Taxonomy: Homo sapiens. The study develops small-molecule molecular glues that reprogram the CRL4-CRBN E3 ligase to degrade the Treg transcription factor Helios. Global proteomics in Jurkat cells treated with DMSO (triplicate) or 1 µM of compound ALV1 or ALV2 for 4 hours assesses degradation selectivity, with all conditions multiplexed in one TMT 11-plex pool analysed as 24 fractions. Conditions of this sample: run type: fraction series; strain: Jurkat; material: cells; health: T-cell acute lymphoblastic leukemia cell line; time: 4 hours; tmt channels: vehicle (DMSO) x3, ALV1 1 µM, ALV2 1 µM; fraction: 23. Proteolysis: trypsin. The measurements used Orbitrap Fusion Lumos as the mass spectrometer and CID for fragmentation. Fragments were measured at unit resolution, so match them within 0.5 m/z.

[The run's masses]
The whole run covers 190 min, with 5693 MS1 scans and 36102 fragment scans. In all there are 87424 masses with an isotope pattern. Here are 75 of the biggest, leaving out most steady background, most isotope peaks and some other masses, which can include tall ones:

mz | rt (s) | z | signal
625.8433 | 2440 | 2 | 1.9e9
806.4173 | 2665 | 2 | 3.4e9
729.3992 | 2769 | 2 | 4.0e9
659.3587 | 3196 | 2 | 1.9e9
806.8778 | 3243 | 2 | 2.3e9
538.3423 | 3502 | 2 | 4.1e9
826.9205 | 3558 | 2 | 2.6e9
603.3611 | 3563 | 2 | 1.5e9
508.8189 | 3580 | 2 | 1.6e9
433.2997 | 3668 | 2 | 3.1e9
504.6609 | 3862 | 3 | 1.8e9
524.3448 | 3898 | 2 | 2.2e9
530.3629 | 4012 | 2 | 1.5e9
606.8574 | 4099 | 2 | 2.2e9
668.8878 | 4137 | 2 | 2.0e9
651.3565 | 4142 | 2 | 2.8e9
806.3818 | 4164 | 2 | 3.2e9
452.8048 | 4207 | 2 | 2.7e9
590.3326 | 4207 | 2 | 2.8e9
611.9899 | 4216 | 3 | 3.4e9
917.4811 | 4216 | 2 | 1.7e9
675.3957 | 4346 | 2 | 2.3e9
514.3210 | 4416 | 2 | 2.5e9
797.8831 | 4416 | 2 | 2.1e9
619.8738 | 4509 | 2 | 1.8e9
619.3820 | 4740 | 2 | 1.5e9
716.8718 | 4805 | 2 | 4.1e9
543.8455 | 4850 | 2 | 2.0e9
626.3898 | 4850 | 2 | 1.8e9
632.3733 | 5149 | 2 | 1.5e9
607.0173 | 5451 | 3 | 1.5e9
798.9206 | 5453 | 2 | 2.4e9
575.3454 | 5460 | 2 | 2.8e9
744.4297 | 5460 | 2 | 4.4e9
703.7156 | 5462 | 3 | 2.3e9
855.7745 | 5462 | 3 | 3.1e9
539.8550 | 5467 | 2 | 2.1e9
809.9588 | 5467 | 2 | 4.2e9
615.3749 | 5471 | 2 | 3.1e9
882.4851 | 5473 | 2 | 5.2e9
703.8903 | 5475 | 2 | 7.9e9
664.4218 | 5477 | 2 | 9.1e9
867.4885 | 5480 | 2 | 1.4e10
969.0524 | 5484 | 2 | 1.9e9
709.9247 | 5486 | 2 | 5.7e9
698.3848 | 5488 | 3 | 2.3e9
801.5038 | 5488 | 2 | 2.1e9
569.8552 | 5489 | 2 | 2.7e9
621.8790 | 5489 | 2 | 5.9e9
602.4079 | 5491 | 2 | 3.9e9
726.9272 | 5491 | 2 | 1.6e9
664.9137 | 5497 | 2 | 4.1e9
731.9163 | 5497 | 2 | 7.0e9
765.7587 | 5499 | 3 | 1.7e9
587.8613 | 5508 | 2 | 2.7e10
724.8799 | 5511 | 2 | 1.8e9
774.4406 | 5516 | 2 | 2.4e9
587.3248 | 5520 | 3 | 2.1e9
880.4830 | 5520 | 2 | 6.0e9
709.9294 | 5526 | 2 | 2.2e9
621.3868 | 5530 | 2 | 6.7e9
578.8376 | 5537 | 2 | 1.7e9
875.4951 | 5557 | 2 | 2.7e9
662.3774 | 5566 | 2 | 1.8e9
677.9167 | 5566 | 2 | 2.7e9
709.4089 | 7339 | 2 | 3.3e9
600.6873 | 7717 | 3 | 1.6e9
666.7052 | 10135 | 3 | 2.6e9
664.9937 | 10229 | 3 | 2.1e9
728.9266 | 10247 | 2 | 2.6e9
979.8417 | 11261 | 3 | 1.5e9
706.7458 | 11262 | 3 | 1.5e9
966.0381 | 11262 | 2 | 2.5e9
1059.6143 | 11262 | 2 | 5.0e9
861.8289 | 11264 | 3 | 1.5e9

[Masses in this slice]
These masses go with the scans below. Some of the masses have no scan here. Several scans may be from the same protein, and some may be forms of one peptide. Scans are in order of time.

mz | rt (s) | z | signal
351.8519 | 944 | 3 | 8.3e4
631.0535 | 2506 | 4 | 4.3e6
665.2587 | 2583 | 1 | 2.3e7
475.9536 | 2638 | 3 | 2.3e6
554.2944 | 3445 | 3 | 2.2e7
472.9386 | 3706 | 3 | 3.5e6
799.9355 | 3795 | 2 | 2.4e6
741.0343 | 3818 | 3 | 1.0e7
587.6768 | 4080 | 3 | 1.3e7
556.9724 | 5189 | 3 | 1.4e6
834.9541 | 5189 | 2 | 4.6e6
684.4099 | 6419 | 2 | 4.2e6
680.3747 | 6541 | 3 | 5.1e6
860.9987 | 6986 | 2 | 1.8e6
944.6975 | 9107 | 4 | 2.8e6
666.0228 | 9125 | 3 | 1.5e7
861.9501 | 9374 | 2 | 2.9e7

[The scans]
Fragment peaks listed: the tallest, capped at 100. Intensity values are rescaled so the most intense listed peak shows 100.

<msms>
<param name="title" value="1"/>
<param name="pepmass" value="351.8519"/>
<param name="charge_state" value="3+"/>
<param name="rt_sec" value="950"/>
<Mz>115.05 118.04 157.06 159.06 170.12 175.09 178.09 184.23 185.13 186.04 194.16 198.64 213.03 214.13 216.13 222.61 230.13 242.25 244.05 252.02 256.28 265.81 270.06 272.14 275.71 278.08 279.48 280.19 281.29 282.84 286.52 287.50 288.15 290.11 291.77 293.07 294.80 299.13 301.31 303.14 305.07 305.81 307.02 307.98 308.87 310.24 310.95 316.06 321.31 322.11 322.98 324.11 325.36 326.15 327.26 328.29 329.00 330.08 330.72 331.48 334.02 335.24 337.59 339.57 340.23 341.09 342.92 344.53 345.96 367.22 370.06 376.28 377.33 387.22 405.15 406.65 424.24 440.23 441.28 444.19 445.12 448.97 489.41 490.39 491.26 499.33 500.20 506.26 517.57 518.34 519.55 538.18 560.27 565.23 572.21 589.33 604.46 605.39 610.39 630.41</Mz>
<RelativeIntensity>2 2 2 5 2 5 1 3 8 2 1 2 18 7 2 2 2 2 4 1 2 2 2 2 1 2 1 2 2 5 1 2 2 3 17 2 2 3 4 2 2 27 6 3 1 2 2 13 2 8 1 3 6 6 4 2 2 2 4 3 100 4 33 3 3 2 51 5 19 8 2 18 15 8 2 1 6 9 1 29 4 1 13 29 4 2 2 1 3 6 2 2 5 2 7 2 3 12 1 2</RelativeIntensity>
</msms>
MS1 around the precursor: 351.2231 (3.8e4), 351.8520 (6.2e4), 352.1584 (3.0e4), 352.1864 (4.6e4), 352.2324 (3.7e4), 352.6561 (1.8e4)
Shortlist: {"[TMT6plex]-HGWGPDR": "98%"}
Protein: Lymphocyte cytosolic protein 2 (LCP2, Q13094)
Identified fragments: 159.06 -> imm W, 175.09 -> y1, 213.03 -> b2^2, 290.11 -> y2, 305.81 -> b3^2, 316.06 -> y5^2, 334.02 -> b4^2, 345.96 -> precursor-H2O^3, 367.22 -> b1, 387.22 -> y3, 424.24 -> b2, 440.23 -> b6^2, 444.19 -> y4, 445.12 -> y4 iso1, 630.41 -> y5

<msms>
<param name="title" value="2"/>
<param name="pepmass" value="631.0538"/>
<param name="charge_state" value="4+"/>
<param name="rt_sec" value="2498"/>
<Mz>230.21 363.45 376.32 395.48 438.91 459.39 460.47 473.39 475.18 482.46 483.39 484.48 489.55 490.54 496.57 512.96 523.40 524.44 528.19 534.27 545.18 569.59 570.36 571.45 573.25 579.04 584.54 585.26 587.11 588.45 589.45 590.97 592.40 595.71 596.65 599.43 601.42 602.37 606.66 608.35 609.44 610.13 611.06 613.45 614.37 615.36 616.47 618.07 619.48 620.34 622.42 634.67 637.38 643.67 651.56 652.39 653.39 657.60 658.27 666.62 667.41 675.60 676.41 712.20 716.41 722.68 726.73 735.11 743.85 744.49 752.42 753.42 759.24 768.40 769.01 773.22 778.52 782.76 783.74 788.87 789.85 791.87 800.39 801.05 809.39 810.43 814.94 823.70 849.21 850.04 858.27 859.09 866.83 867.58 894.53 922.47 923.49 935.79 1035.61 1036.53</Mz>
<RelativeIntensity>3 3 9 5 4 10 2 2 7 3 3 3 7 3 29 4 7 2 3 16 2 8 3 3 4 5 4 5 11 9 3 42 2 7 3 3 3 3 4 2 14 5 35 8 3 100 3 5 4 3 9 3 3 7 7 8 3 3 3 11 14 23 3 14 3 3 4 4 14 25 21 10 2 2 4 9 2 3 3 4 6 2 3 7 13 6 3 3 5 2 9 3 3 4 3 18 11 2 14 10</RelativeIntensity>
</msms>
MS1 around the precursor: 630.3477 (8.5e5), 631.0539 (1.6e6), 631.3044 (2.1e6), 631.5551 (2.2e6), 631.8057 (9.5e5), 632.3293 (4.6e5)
Shortlist: {"[TMT6plex]-DYEDGILHENETSHEM[Oxidation]K[TMT6plex]": "99%"}
Protein: Protein mono-ADP-ribosyltransferase PARP4 (PARP4, Q9UKK3)
Identified fragments: 376.32 -> y1, 496.57 -> y10^3, 523.40 -> y2, 524.44 -> y2 iso1, 534.27 -> y11^3, 587.11 -> b8^2, 590.97 -> y13^3, 609.44 -> a3, 611.06 -> y8^2, 637.38 -> b3, 652.39 -> y3, 653.39 -> y3 iso1, 675.60 -> y9^2, 743.85 -> y10^2, 752.42 -> b4, 753.42 -> b4 iso1, 773.22 -> b11^2, 809.39 -> b5, 810.43 -> b5 iso1, 922.47 -> b6, 923.49 -> b6 iso1, 1035.61 -> b7, 1036.53 -> b7 iso1

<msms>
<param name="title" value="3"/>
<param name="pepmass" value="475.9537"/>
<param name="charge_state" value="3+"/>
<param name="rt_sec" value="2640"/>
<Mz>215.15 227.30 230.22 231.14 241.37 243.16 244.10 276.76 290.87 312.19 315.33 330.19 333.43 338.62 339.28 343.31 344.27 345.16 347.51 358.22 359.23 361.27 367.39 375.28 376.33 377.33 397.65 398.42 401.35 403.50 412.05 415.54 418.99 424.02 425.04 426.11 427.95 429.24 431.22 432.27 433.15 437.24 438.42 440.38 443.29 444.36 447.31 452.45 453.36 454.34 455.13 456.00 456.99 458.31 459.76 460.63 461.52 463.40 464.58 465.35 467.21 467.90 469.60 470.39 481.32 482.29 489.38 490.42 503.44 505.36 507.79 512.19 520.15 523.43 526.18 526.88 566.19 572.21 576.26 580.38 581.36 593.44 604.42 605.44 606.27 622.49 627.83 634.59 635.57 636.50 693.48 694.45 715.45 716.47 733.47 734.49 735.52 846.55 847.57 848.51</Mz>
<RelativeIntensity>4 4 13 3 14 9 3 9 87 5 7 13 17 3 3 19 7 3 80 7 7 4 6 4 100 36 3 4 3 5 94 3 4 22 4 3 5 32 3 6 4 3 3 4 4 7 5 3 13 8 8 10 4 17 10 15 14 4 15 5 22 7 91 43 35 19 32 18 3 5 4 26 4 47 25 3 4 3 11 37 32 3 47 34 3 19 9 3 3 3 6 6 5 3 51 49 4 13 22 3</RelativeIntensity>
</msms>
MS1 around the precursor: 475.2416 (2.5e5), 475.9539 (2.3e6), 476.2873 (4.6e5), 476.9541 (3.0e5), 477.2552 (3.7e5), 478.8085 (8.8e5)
Shortlist: {"[TMT6plex]-NHVIEDIK[TMT6plex]": "99%"}
Protein: Isoform 2 of DEP domain-containing protein 1A (DEPDC1, Q5TB30-2) (or a close relative)
Identified fragments: 241.37 -> b2^2, 290.87 -> b3^2, 347.51 -> b4^2, 376.33 -> y1, 377.33 -> y1 iso1, 412.05 -> b5^2, 424.02 -> y5^2, 453.36 -> a2, 469.60 -> b6^2, 481.32 -> b2, 489.38 -> y2, 526.18 -> b7^2, 580.38 -> b3, 604.42 -> y3, 693.48 -> b4, 733.47 -> y4, 846.55 -> y5

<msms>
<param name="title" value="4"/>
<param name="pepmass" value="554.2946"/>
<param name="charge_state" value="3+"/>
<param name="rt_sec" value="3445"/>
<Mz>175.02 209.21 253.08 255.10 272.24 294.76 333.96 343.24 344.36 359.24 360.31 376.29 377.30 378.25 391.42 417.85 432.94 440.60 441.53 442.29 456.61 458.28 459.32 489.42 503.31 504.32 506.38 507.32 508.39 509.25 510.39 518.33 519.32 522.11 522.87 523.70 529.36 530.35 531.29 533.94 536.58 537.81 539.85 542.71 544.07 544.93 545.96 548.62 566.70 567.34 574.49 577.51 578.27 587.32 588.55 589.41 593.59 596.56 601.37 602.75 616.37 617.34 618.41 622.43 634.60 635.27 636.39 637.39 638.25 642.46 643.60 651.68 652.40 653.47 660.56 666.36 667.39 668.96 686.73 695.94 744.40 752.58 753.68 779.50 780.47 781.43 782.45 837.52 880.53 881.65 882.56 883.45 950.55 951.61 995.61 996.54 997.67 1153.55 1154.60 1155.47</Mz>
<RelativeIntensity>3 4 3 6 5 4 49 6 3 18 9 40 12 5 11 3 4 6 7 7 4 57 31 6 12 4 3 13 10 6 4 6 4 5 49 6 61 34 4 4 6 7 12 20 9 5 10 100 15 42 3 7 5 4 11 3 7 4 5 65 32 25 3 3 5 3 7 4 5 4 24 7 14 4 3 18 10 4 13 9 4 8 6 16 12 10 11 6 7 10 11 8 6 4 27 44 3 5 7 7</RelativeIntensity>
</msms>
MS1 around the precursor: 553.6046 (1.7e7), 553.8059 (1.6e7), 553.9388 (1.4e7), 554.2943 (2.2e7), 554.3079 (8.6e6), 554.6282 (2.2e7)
Shortlist: {"[TMT6plex]-LC[Carbamidomethyl]IYTDHAVSPR": "99%"}
Protein: G1/S-specific cyclin-D3 (CCND3, P30281)
Identified fragments: 272.24 -> y2, 333.96 -> y6^2, 343.24 -> b1, 359.24 -> y3, 391.42 -> y7^2, 458.28 -> y4, 503.31 -> b2, 504.32 -> b2 iso1, 529.36 -> y5, 548.62 -> precursor-H2O^3, 566.70 -> b7^2, 602.75 -> b8^2, 616.37 -> b3, 666.36 -> y6, 779.50 -> b4, 880.53 -> b5, 882.56 -> y8, 995.61 -> b6

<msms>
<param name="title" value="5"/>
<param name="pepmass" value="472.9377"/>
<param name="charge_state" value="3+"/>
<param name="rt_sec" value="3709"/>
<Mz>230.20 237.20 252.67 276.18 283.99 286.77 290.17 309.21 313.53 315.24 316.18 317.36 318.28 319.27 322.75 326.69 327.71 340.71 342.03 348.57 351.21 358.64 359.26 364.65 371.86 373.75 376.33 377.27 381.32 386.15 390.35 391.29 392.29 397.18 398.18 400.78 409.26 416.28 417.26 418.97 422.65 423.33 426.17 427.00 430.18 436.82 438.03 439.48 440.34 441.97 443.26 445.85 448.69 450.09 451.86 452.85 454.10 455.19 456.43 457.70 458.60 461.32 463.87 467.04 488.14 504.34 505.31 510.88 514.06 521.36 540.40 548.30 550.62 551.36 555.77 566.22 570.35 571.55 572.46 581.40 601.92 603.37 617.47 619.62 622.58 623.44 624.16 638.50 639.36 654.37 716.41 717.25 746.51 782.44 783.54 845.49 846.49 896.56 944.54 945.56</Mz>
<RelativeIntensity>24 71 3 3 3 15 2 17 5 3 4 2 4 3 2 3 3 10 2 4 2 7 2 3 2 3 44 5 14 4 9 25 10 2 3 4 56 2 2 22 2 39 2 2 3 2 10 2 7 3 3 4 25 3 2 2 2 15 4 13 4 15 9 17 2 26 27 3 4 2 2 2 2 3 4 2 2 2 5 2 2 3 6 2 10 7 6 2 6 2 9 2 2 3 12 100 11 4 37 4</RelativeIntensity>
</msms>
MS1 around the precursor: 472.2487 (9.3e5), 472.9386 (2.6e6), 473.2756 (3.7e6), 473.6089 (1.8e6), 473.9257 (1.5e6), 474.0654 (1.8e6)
Shortlist: {"[TMT6plex]-EEDIEVPK[TMT6plex]": "99%"}
Protein: Endoribonuclease Dicer (DICER1, Q9UPY3)
Identified fragments: 237.20 -> y2^2, 286.77 -> y3^2, 376.33 -> y1, 377.27 -> y1 iso1, 423.33 -> b5^2, 463.87 -> b6-H2O^2, 467.04 -> precursor-H2O^3, 572.46 -> y3, 603.37 -> b3, 716.41 -> b4, 717.25 -> b4 iso1, 845.49 -> b5, 846.49 -> b5 iso1, 944.54 -> b6, 945.56 -> b6 iso1

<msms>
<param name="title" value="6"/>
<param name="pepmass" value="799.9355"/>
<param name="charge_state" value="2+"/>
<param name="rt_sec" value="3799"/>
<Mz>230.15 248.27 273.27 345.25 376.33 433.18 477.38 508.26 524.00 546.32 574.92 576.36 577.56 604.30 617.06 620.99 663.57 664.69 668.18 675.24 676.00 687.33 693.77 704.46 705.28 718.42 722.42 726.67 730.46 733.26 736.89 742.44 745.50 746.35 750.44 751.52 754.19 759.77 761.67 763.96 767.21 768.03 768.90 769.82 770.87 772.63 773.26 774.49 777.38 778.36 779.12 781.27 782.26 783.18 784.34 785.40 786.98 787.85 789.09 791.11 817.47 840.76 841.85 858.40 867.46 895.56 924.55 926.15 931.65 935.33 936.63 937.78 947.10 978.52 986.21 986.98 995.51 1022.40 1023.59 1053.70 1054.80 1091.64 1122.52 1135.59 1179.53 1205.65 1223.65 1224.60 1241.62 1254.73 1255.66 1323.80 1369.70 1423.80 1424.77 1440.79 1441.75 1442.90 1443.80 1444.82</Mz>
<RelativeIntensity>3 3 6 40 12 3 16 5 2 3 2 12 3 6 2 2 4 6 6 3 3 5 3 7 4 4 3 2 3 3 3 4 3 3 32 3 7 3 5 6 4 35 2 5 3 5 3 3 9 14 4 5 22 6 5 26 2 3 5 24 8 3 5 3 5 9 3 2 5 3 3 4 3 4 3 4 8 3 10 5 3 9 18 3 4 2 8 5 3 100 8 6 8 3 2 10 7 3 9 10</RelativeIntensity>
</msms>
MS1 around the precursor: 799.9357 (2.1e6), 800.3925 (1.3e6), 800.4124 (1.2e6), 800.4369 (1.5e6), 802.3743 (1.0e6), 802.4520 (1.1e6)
Shortlist: {"[TMT6plex]-N[Deamidated]YC[Carbamidomethyl]NIQVTK[TMT6plex]": "99%"}
Protein: Coatomer subunit delta (ARCN1, P48444)
Identified fragments: 345.25 -> b1, 376.33 -> y1, 477.38 -> y2, 508.26 -> b2, 576.36 -> y3, 577.56 -> y3 iso1, 704.46 -> y4, 705.28 -> y4 iso1, 782.26 -> b4, 783.18 -> b4 iso1, 791.11 -> precursor-H2O^2, 817.47 -> y5, 867.46 -> a5, 895.56 -> b5, 931.65 -> y6, 995.51 -> a6, 1023.59 -> b6, 1091.64 -> y7, 1122.52 -> b7, 1205.65 -> b8-H2O, 1223.65 -> b8, 1224.60 -> b8 iso1, 1254.73 -> y8, 1255.66 -> y8 iso1

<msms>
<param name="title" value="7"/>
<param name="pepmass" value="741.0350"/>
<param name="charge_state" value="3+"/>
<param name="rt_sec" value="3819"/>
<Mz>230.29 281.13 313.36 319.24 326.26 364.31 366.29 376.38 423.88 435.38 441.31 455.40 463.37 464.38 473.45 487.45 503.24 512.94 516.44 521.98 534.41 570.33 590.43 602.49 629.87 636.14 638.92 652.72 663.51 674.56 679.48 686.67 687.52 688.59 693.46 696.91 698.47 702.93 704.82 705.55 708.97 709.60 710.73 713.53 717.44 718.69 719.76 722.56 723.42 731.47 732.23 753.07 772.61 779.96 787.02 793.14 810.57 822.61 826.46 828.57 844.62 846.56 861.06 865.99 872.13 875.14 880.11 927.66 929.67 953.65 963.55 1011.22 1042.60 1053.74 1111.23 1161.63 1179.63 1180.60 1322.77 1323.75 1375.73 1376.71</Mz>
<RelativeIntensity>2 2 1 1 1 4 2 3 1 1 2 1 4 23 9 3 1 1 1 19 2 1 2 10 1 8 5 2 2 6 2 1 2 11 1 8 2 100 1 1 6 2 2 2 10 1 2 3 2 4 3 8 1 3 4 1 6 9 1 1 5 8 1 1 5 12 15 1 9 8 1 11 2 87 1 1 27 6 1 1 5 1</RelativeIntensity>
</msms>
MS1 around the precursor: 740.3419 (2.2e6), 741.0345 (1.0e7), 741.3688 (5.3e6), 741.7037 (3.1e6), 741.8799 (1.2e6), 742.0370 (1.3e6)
Shortlist: {"SLYVAEYHSEPVEDEK[TMT6plex]P": "99%"}
Protein: Probable ATP-dependent RNA helicase DDX6 (DDX6, P26196)
Identified fragments: 364.31 -> b3, 463.37 -> b4, 473.45 -> y2, 521.98 -> y7^2, 534.41 -> b5, 602.49 -> y3, 638.92 -> b11^2, 663.51 -> b6, 674.56 -> y15^3, 679.48 -> b12-H2O^2, 688.59 -> b12^2, 702.93 -> b16^3, 717.44 -> y4, 753.07 -> b13^2, 779.96 -> y11^2, 810.57 -> b14^2, 844.62 -> y12^2, 846.56 -> y5, 875.14 -> b15^2, 880.11 -> y13^2, 929.67 -> y14^2, 963.55 -> b8, 1011.22 -> y15^2, 1042.60 -> y7, 1053.74 -> b16^2, 1179.63 -> b10, 1180.60 -> b10 iso1, 1375.73 -> b12, 1376.71 -> b12 iso1

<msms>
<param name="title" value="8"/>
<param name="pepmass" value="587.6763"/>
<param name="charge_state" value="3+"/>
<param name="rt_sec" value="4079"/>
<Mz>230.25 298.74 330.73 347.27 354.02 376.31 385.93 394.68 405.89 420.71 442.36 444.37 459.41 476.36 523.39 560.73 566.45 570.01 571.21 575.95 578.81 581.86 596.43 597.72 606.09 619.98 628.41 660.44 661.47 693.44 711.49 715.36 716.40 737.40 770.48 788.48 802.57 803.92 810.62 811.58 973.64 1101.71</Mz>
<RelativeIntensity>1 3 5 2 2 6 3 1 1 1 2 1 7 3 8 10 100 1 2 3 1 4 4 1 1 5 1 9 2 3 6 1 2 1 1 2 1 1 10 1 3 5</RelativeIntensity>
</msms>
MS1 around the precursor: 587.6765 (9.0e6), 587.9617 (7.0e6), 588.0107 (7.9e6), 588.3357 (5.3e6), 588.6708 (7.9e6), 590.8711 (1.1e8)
Shortlist: {"[TMT6plex]-LVPTAVYQHM[Oxidation]K[TMT6plex]": "99%"}
Protein: PH-interacting protein (PHIP, Q8WWQ0)
Identified fragments: 330.73 -> y3^2, 347.27 -> b5-H2O^2, 376.31 -> y1, 442.36 -> b2, 476.36 -> y5^2, 523.39 -> y2, 581.86 -> precursor-H2O^3, 619.98 -> b9^2, 660.44 -> y3, 661.47 -> y3 iso1, 711.49 -> b5, 810.62 -> b6, 811.58 -> b6 iso1, 973.64 -> b7, 1101.71 -> b8

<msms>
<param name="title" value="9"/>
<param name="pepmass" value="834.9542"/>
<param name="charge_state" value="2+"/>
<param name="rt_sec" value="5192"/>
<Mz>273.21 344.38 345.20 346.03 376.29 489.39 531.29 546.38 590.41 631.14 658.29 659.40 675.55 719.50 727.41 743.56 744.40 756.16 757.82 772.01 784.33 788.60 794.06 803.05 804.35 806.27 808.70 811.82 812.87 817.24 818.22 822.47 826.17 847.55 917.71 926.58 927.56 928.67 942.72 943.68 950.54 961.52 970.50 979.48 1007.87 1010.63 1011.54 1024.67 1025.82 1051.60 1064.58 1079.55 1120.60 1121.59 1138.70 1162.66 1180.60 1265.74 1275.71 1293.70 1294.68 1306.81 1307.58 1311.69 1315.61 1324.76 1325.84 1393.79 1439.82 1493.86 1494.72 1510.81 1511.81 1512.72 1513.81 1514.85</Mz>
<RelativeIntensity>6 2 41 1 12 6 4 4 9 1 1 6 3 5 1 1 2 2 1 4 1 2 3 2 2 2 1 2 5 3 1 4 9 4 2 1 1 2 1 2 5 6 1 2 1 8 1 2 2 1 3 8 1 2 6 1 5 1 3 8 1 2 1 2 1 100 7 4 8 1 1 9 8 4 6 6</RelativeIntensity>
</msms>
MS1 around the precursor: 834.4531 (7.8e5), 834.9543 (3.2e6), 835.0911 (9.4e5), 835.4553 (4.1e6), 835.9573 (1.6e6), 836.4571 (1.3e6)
Shortlist: {"[TMT6plex]-N[Deamidated]WQYQETIK[TMT6plex]": "98%"}
Protein: 26S proteasome non-ATPase regulatory subunit 6 (PSMD6, Q15008)
Identified fragments: 345.20 -> b1, 376.29 -> y1, 489.39 -> y2, 531.29 -> b2, 590.41 -> y3, 659.40 -> b3, 719.50 -> y4, 822.47 -> b4, 826.17 -> precursor-H2O^2, 847.55 -> y5, 950.54 -> b5, 1010.63 -> y6, 1011.54 -> y6 iso1, 1079.55 -> b6, 1138.70 -> y7, 1180.60 -> b7, 1275.71 -> b8-H2O, 1293.70 -> b8, 1294.68 -> b8 iso1, 1306.81 -> y8-H2O, 1324.76 -> y8, 1325.84 -> y8 iso1

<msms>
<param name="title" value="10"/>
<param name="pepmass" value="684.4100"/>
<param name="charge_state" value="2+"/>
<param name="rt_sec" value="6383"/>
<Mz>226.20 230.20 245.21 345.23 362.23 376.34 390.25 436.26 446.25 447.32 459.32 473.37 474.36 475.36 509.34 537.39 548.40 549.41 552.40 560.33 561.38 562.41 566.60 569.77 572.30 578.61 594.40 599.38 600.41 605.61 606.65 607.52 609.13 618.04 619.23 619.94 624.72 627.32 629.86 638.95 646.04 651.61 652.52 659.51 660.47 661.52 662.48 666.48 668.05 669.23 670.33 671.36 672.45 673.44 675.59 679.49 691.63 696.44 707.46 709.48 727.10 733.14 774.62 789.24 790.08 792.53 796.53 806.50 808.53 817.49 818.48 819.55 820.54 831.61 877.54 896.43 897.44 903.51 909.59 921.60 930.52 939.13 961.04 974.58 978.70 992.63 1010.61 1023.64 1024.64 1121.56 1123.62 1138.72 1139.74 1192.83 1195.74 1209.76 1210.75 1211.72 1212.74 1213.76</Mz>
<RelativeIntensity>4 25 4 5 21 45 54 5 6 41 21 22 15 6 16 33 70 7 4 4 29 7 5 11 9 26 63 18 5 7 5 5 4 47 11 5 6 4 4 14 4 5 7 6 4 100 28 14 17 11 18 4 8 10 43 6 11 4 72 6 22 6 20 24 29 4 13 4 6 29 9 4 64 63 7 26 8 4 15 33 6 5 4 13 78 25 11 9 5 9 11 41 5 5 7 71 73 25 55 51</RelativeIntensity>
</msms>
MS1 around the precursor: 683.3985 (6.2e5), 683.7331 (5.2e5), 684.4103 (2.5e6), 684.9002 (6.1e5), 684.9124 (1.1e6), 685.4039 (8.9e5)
Shortlist: {"[TMT6plex]-C[Carbamidomethyl]FGILTAK[TMT6plex]": "99%"}
Protein: Endoribonuclease Dicer (DICER1, Q9UPY3)
Identified fragments: 362.23 -> a1, 376.34 -> y1, 390.25 -> b1, 447.32 -> y2, 509.34 -> a2, 537.39 -> b2, 548.40 -> y3, 549.41 -> y3 iso1, 594.40 -> b3, 661.52 -> y4, 662.48 -> y4 iso1, 675.59 -> precursor-H2O^2, 679.49 -> a4, 707.46 -> b4, 774.62 -> y5, 792.53 -> a5, 820.54 -> b5, 831.61 -> y6, 903.51 -> b6-H2O, 921.60 -> b6, 974.58 -> b7-H2O, 978.70 -> y7, 992.63 -> b7

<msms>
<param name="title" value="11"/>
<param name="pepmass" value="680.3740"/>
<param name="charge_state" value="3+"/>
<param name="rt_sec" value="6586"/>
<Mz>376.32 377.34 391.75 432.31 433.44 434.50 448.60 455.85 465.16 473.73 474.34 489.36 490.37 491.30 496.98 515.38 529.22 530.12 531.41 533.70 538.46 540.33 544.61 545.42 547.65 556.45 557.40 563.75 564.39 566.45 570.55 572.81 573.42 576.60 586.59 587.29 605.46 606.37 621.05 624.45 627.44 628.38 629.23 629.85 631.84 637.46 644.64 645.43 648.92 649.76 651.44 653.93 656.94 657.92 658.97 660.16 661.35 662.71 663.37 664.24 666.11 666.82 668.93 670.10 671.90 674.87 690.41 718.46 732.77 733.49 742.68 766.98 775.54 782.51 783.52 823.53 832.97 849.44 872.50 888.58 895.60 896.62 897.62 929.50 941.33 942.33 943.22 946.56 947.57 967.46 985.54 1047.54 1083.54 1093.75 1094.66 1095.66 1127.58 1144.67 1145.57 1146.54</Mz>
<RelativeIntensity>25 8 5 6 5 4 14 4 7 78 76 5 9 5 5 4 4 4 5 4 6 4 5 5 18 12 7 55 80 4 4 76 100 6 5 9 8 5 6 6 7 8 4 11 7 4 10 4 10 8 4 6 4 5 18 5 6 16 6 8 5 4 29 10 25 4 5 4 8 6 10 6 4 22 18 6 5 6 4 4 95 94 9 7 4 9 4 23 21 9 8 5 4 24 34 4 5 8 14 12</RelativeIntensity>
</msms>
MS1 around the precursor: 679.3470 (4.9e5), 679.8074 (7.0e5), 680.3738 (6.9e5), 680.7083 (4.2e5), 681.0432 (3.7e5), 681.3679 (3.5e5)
Shortlist: {"[TMT6plex]-INVPELPTPDEDNK[TMT6plex]": "99%"}
Protein: Centromere/kinetochore protein zw10 homolog (ZW10, O43264)
Identified fragments: 376.32 -> y1, 377.34 -> y1 iso1, 473.73 -> y6^2, 490.37 -> y2, 547.65 -> b8^2, 556.45 -> b3, 572.81 -> y8^2, 605.46 -> y3, 644.64 -> b10-H2O^2, 742.68 -> y11^2, 782.51 -> b5, 849.44 -> y5, 895.60 -> b6, 946.56 -> y6, 1047.54 -> y7, 1093.75 -> b8, 1144.67 -> y8

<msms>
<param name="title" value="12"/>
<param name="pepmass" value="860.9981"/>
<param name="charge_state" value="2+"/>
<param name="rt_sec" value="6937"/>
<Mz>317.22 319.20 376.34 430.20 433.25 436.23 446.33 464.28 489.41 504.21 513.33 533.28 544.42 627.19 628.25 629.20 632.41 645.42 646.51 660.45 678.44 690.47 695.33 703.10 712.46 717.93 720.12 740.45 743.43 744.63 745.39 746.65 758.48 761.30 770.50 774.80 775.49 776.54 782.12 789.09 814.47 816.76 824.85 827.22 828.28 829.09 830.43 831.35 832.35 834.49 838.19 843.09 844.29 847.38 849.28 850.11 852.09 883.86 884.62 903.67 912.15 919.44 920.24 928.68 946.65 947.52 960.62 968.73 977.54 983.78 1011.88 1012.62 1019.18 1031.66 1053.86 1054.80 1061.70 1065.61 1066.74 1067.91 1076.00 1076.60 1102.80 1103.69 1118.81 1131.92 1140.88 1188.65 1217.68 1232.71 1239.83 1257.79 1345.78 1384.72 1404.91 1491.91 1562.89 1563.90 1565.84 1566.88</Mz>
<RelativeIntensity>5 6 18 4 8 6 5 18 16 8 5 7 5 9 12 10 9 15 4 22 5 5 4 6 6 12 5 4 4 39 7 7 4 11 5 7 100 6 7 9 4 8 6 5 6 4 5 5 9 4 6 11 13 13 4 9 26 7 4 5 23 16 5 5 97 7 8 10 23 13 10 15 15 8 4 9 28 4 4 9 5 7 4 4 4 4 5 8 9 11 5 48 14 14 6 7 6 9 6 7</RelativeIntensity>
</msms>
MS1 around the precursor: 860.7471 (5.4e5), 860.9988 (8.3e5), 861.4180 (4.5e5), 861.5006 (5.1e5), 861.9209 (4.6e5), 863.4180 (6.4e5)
Shortlist: {"[TMT6plex]-SFPVN[Deamidated]SDVGVLK[TMT6plex]": "99%"}
Protein: Coatomer subunit delta (ARCN1, P48444)
Identified fragments: 317.22 -> b1, 376.34 -> y1, 446.33 -> b2-H2O, 464.28 -> b2, 489.41 -> y2, 632.41 -> a4, 645.42 -> y4, 646.51 -> y4 iso1, 660.45 -> b4, 703.10 -> y11^2, 744.63 -> y5, 758.48 -> b5-NH3, 775.49 -> b5, 776.54 -> b5 iso1, 834.49 -> a6, 852.09 -> precursor-H2O^2, 928.68 -> y7-H2O, 946.65 -> y7, 947.52 -> y7 iso1, 977.54 -> b7, 1061.70 -> y8, 1076.60 -> b8, 1232.71 -> b10, 1239.83 -> y10-H2O, 1257.79 -> y10, 1345.78 -> b11, 1404.91 -> y11

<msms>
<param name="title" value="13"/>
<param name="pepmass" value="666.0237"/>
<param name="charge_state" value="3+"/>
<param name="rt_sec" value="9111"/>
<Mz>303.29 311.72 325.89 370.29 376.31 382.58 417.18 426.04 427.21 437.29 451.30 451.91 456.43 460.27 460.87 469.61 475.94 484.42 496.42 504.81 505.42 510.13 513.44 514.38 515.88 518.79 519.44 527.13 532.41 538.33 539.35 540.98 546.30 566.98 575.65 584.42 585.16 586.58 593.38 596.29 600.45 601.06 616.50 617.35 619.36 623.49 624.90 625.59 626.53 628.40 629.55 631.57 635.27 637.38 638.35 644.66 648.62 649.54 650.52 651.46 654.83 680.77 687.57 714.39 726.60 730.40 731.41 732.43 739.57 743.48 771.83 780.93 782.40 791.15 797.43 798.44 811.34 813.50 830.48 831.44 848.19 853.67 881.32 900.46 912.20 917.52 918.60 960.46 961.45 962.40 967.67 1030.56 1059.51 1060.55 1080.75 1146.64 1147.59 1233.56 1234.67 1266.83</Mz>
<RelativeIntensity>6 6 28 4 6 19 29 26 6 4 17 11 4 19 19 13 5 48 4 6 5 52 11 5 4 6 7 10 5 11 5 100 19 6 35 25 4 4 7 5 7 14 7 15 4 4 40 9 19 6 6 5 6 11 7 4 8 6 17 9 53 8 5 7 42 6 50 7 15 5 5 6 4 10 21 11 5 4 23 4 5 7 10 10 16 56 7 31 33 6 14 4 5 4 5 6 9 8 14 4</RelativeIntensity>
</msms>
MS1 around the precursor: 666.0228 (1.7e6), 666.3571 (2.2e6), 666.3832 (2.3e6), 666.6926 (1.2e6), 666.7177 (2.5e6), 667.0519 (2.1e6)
Shortlist: {"[TMT6plex]-ILGHLSSVYC[Carbamidomethyl]VTFDR": "99%"}
Protein: PH-interacting protein (PHIP, Q8WWQ0)
Identified fragments: 325.89 -> b4^2, 382.58 -> b5^2, 426.04 -> b6^2, 437.29 -> y3, 456.43 -> b2, 469.61 -> b7^2, 510.13 -> b8-H2O^2, 513.44 -> b3, 514.38 -> b3 iso1, 538.33 -> y4, 539.35 -> y4 iso1, 600.45 -> b9^2, 617.35 -> y10^2, 619.36 -> y5-H2O, 637.38 -> y5, 650.52 -> b4, 651.46 -> b4 iso1, 797.43 -> y6, 798.44 -> y6 iso1, 960.46 -> y7, 1059.51 -> y8, 1060.55 -> y8 iso1, 1146.64 -> y9, 1233.56 -> y10

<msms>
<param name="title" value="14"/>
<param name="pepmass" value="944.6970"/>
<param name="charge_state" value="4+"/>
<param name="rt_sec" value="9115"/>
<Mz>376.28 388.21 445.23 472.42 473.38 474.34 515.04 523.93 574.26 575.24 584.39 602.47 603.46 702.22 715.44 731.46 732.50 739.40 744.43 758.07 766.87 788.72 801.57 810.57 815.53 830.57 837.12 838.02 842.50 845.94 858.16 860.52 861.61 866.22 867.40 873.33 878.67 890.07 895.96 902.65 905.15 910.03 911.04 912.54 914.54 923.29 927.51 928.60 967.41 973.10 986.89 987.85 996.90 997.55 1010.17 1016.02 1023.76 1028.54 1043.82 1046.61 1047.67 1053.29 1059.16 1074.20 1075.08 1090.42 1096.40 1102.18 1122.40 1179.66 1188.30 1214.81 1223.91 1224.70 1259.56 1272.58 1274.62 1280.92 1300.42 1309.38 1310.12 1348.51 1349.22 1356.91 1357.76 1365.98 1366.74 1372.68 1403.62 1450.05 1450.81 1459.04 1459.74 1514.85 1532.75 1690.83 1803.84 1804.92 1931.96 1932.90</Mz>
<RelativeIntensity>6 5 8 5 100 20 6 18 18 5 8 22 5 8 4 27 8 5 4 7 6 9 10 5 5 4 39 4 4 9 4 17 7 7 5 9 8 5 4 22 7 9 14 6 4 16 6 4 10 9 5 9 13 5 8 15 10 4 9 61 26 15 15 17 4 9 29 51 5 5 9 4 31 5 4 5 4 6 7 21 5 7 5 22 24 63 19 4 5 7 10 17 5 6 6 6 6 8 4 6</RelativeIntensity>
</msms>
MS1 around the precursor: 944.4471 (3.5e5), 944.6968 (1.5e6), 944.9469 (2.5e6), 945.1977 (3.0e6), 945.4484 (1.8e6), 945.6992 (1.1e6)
Shortlist: {"[TMT6plex]-LADDADDTPMEESALQNTNNANGIWEEEPK[TMT6plex]": "99%"}
Protein: DNA-directed RNA polymerase I subunit RPA43 (POLR1F, Q3B726)
Identified fragments: 376.28 -> y1, 473.38 -> y2, 474.34 -> y2 iso1, 523.93 -> y6^2 or b8^2, 584.39 -> y3-H2O, 602.47 -> y3, 603.46 -> y3 iso1, 715.44 -> b5, 731.46 -> y4, 732.50 -> y4 iso1, 815.53 -> y12^2, 830.57 -> b6, 842.50 -> y5-H2O, 845.94 -> b14^2, 860.52 -> y5, 861.61 -> y5 iso1, 902.65 -> b15^2, 923.29 -> y14^2, 927.51 -> b7-H2O, 928.60 -> b7-H2O iso1, 1023.76 -> b17^2, 1043.82 -> y16^2, 1046.61 -> y6, 1047.67 -> y6 iso1, 1074.20 -> b18^2, 1188.30 -> b20^2, 1223.91 -> b21^2, 1274.62 -> b10, 1309.38 -> b23^2, 1356.91 -> b24-H2O^2 or y22-H2O^2, 1365.98 -> y22^2 or b24^2, 1403.62 -> b11, 1459.04 -> b25^2, 1532.75 -> b12, 1690.83 -> b14, 1803.84 -> b15, 1931.96 -> b16, 1932.90 -> b16 iso1

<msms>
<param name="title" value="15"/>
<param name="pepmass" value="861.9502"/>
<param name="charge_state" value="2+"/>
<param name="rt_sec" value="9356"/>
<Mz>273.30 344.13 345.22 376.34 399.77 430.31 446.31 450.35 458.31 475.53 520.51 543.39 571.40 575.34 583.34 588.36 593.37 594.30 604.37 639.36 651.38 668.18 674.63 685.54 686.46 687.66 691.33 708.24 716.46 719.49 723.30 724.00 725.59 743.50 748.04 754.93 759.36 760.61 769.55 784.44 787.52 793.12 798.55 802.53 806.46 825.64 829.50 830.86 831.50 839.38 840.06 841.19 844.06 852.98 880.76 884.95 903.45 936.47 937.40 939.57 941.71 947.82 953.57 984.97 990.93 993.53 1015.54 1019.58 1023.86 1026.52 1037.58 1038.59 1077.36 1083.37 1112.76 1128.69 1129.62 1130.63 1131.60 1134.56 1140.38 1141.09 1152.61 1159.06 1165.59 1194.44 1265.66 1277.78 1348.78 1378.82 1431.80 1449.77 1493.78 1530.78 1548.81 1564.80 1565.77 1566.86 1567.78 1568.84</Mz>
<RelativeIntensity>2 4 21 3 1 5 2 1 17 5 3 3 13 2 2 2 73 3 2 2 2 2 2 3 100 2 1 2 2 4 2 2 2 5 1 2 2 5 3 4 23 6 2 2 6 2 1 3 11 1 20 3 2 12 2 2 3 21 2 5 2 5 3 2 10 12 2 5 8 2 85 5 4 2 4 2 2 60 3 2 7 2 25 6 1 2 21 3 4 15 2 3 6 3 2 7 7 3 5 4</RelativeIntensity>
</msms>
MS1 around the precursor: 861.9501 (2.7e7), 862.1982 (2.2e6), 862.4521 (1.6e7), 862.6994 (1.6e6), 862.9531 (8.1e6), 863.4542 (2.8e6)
Shortlist: {"[TMT6plex]-DIIDTPMDFATVR": "99%"}
Protein: PH-interacting protein (PHIP, Q8WWQ0)
Identified fragments: 345.22 -> b1, 430.31 -> a2, 446.31 -> y4, 458.31 -> b2, 543.39 -> a3, 571.40 -> b3, 575.34 -> y5-H2O, 593.37 -> y5, 594.30 -> y5 iso1, 686.46 -> b4, 687.66 -> b4 iso1, 769.55 -> b5-H2O, 787.52 -> b5, 852.98 -> precursor-H2O^2, 936.47 -> y8, 937.40 -> y8 iso1, 1015.54 -> b7, 1019.58 -> y9-H2O, 1037.58 -> y9, 1038.59 -> y9 iso1, 1130.63 -> b8, 1131.60 -> b8 iso1, 1152.61 -> y10, 1265.66 -> y11, 1277.78 -> b9, 1348.78 -> b10, 1378.82 -> y12, 1431.80 -> b11-H2O, 1449.77 -> b11, 1530.78 -> b12-H2O, 1548.81 -> b12

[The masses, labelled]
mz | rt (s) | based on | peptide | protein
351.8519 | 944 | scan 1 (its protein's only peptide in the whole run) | [TMT6plex]-HGWGPDR | LCP2 (rests on one peptide)
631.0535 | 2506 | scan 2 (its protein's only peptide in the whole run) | [TMT6plex]-DYEDGILHENETSHEM[Oxidation]K[TMT6plex] | PARP4 (rests on one peptide)
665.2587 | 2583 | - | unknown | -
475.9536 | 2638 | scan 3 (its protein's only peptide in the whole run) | [TMT6plex]-NHVIEDIK[TMT6plex] | DEPDC1 (or a close relative) (rests on one peptide)
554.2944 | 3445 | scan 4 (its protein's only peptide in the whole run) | [TMT6plex]-LC[Carbamidomethyl]IYTDHAVSPR | CCND3 (rests on one peptide)
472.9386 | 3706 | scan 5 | [TMT6plex]-EEDIEVPK[TMT6plex] | DICER1
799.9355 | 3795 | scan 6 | [TMT6plex]-N[Deamidated]YC[Carbamidomethyl]NIQVTK[TMT6plex] | ARCN1
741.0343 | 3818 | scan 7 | SLYVAEYHSEPVEDEK[TMT6plex]P | DDX6
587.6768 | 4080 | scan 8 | [TMT6plex]-LVPTAVYQHM[Oxidation]K[TMT6plex] | PHIP
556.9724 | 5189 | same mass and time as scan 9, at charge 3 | [TMT6plex]-N[Deamidated]WQYQETIK[TMT6plex] | PSMD6
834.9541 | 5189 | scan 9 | [TMT6plex]-N[Deamidated]WQYQETIK[TMT6plex] | PSMD6
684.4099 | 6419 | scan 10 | [TMT6plex]-C[Carbamidomethyl]FGILTAK[TMT6plex] | DICER1
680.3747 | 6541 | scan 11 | [TMT6plex]-INVPELPTPDEDNK[TMT6plex] | ZW10
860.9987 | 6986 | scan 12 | [TMT6plex]-SFPVN[Deamidated]SDVGVLK[TMT6plex] | ARCN1
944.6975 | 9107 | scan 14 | [TMT6plex]-LADDADDTPMEESALQNTNNANGIWEEEPK[TMT6plex] | POLR1F
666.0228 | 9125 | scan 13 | [TMT6plex]-ILGHLSSVYC[Carbamidomethyl]VTFDR | PHIP
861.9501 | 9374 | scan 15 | [TMT6plex]-DIIDTPMDFATVR | PHIP

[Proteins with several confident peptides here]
- Scans 5 and 10: 2 peptides of Endoribonuclease Dicer (DICER1, Q9UPY3). These scans cover residues 801-808 and 1799-1806 of its 1922 residues.
- Scans 6 and 12: 2 peptides of Coatomer subunit delta (ARCN1, P48444). These scans cover residues 352-363 and 477-485 of its 511 residues.
- Scans 8, 13 and 15: 3 peptides of PH-interacting protein (PHIP, Q8WWQ0). These scans cover residues 164-174, 179-193 and 1355-1367 of its 1821 residues.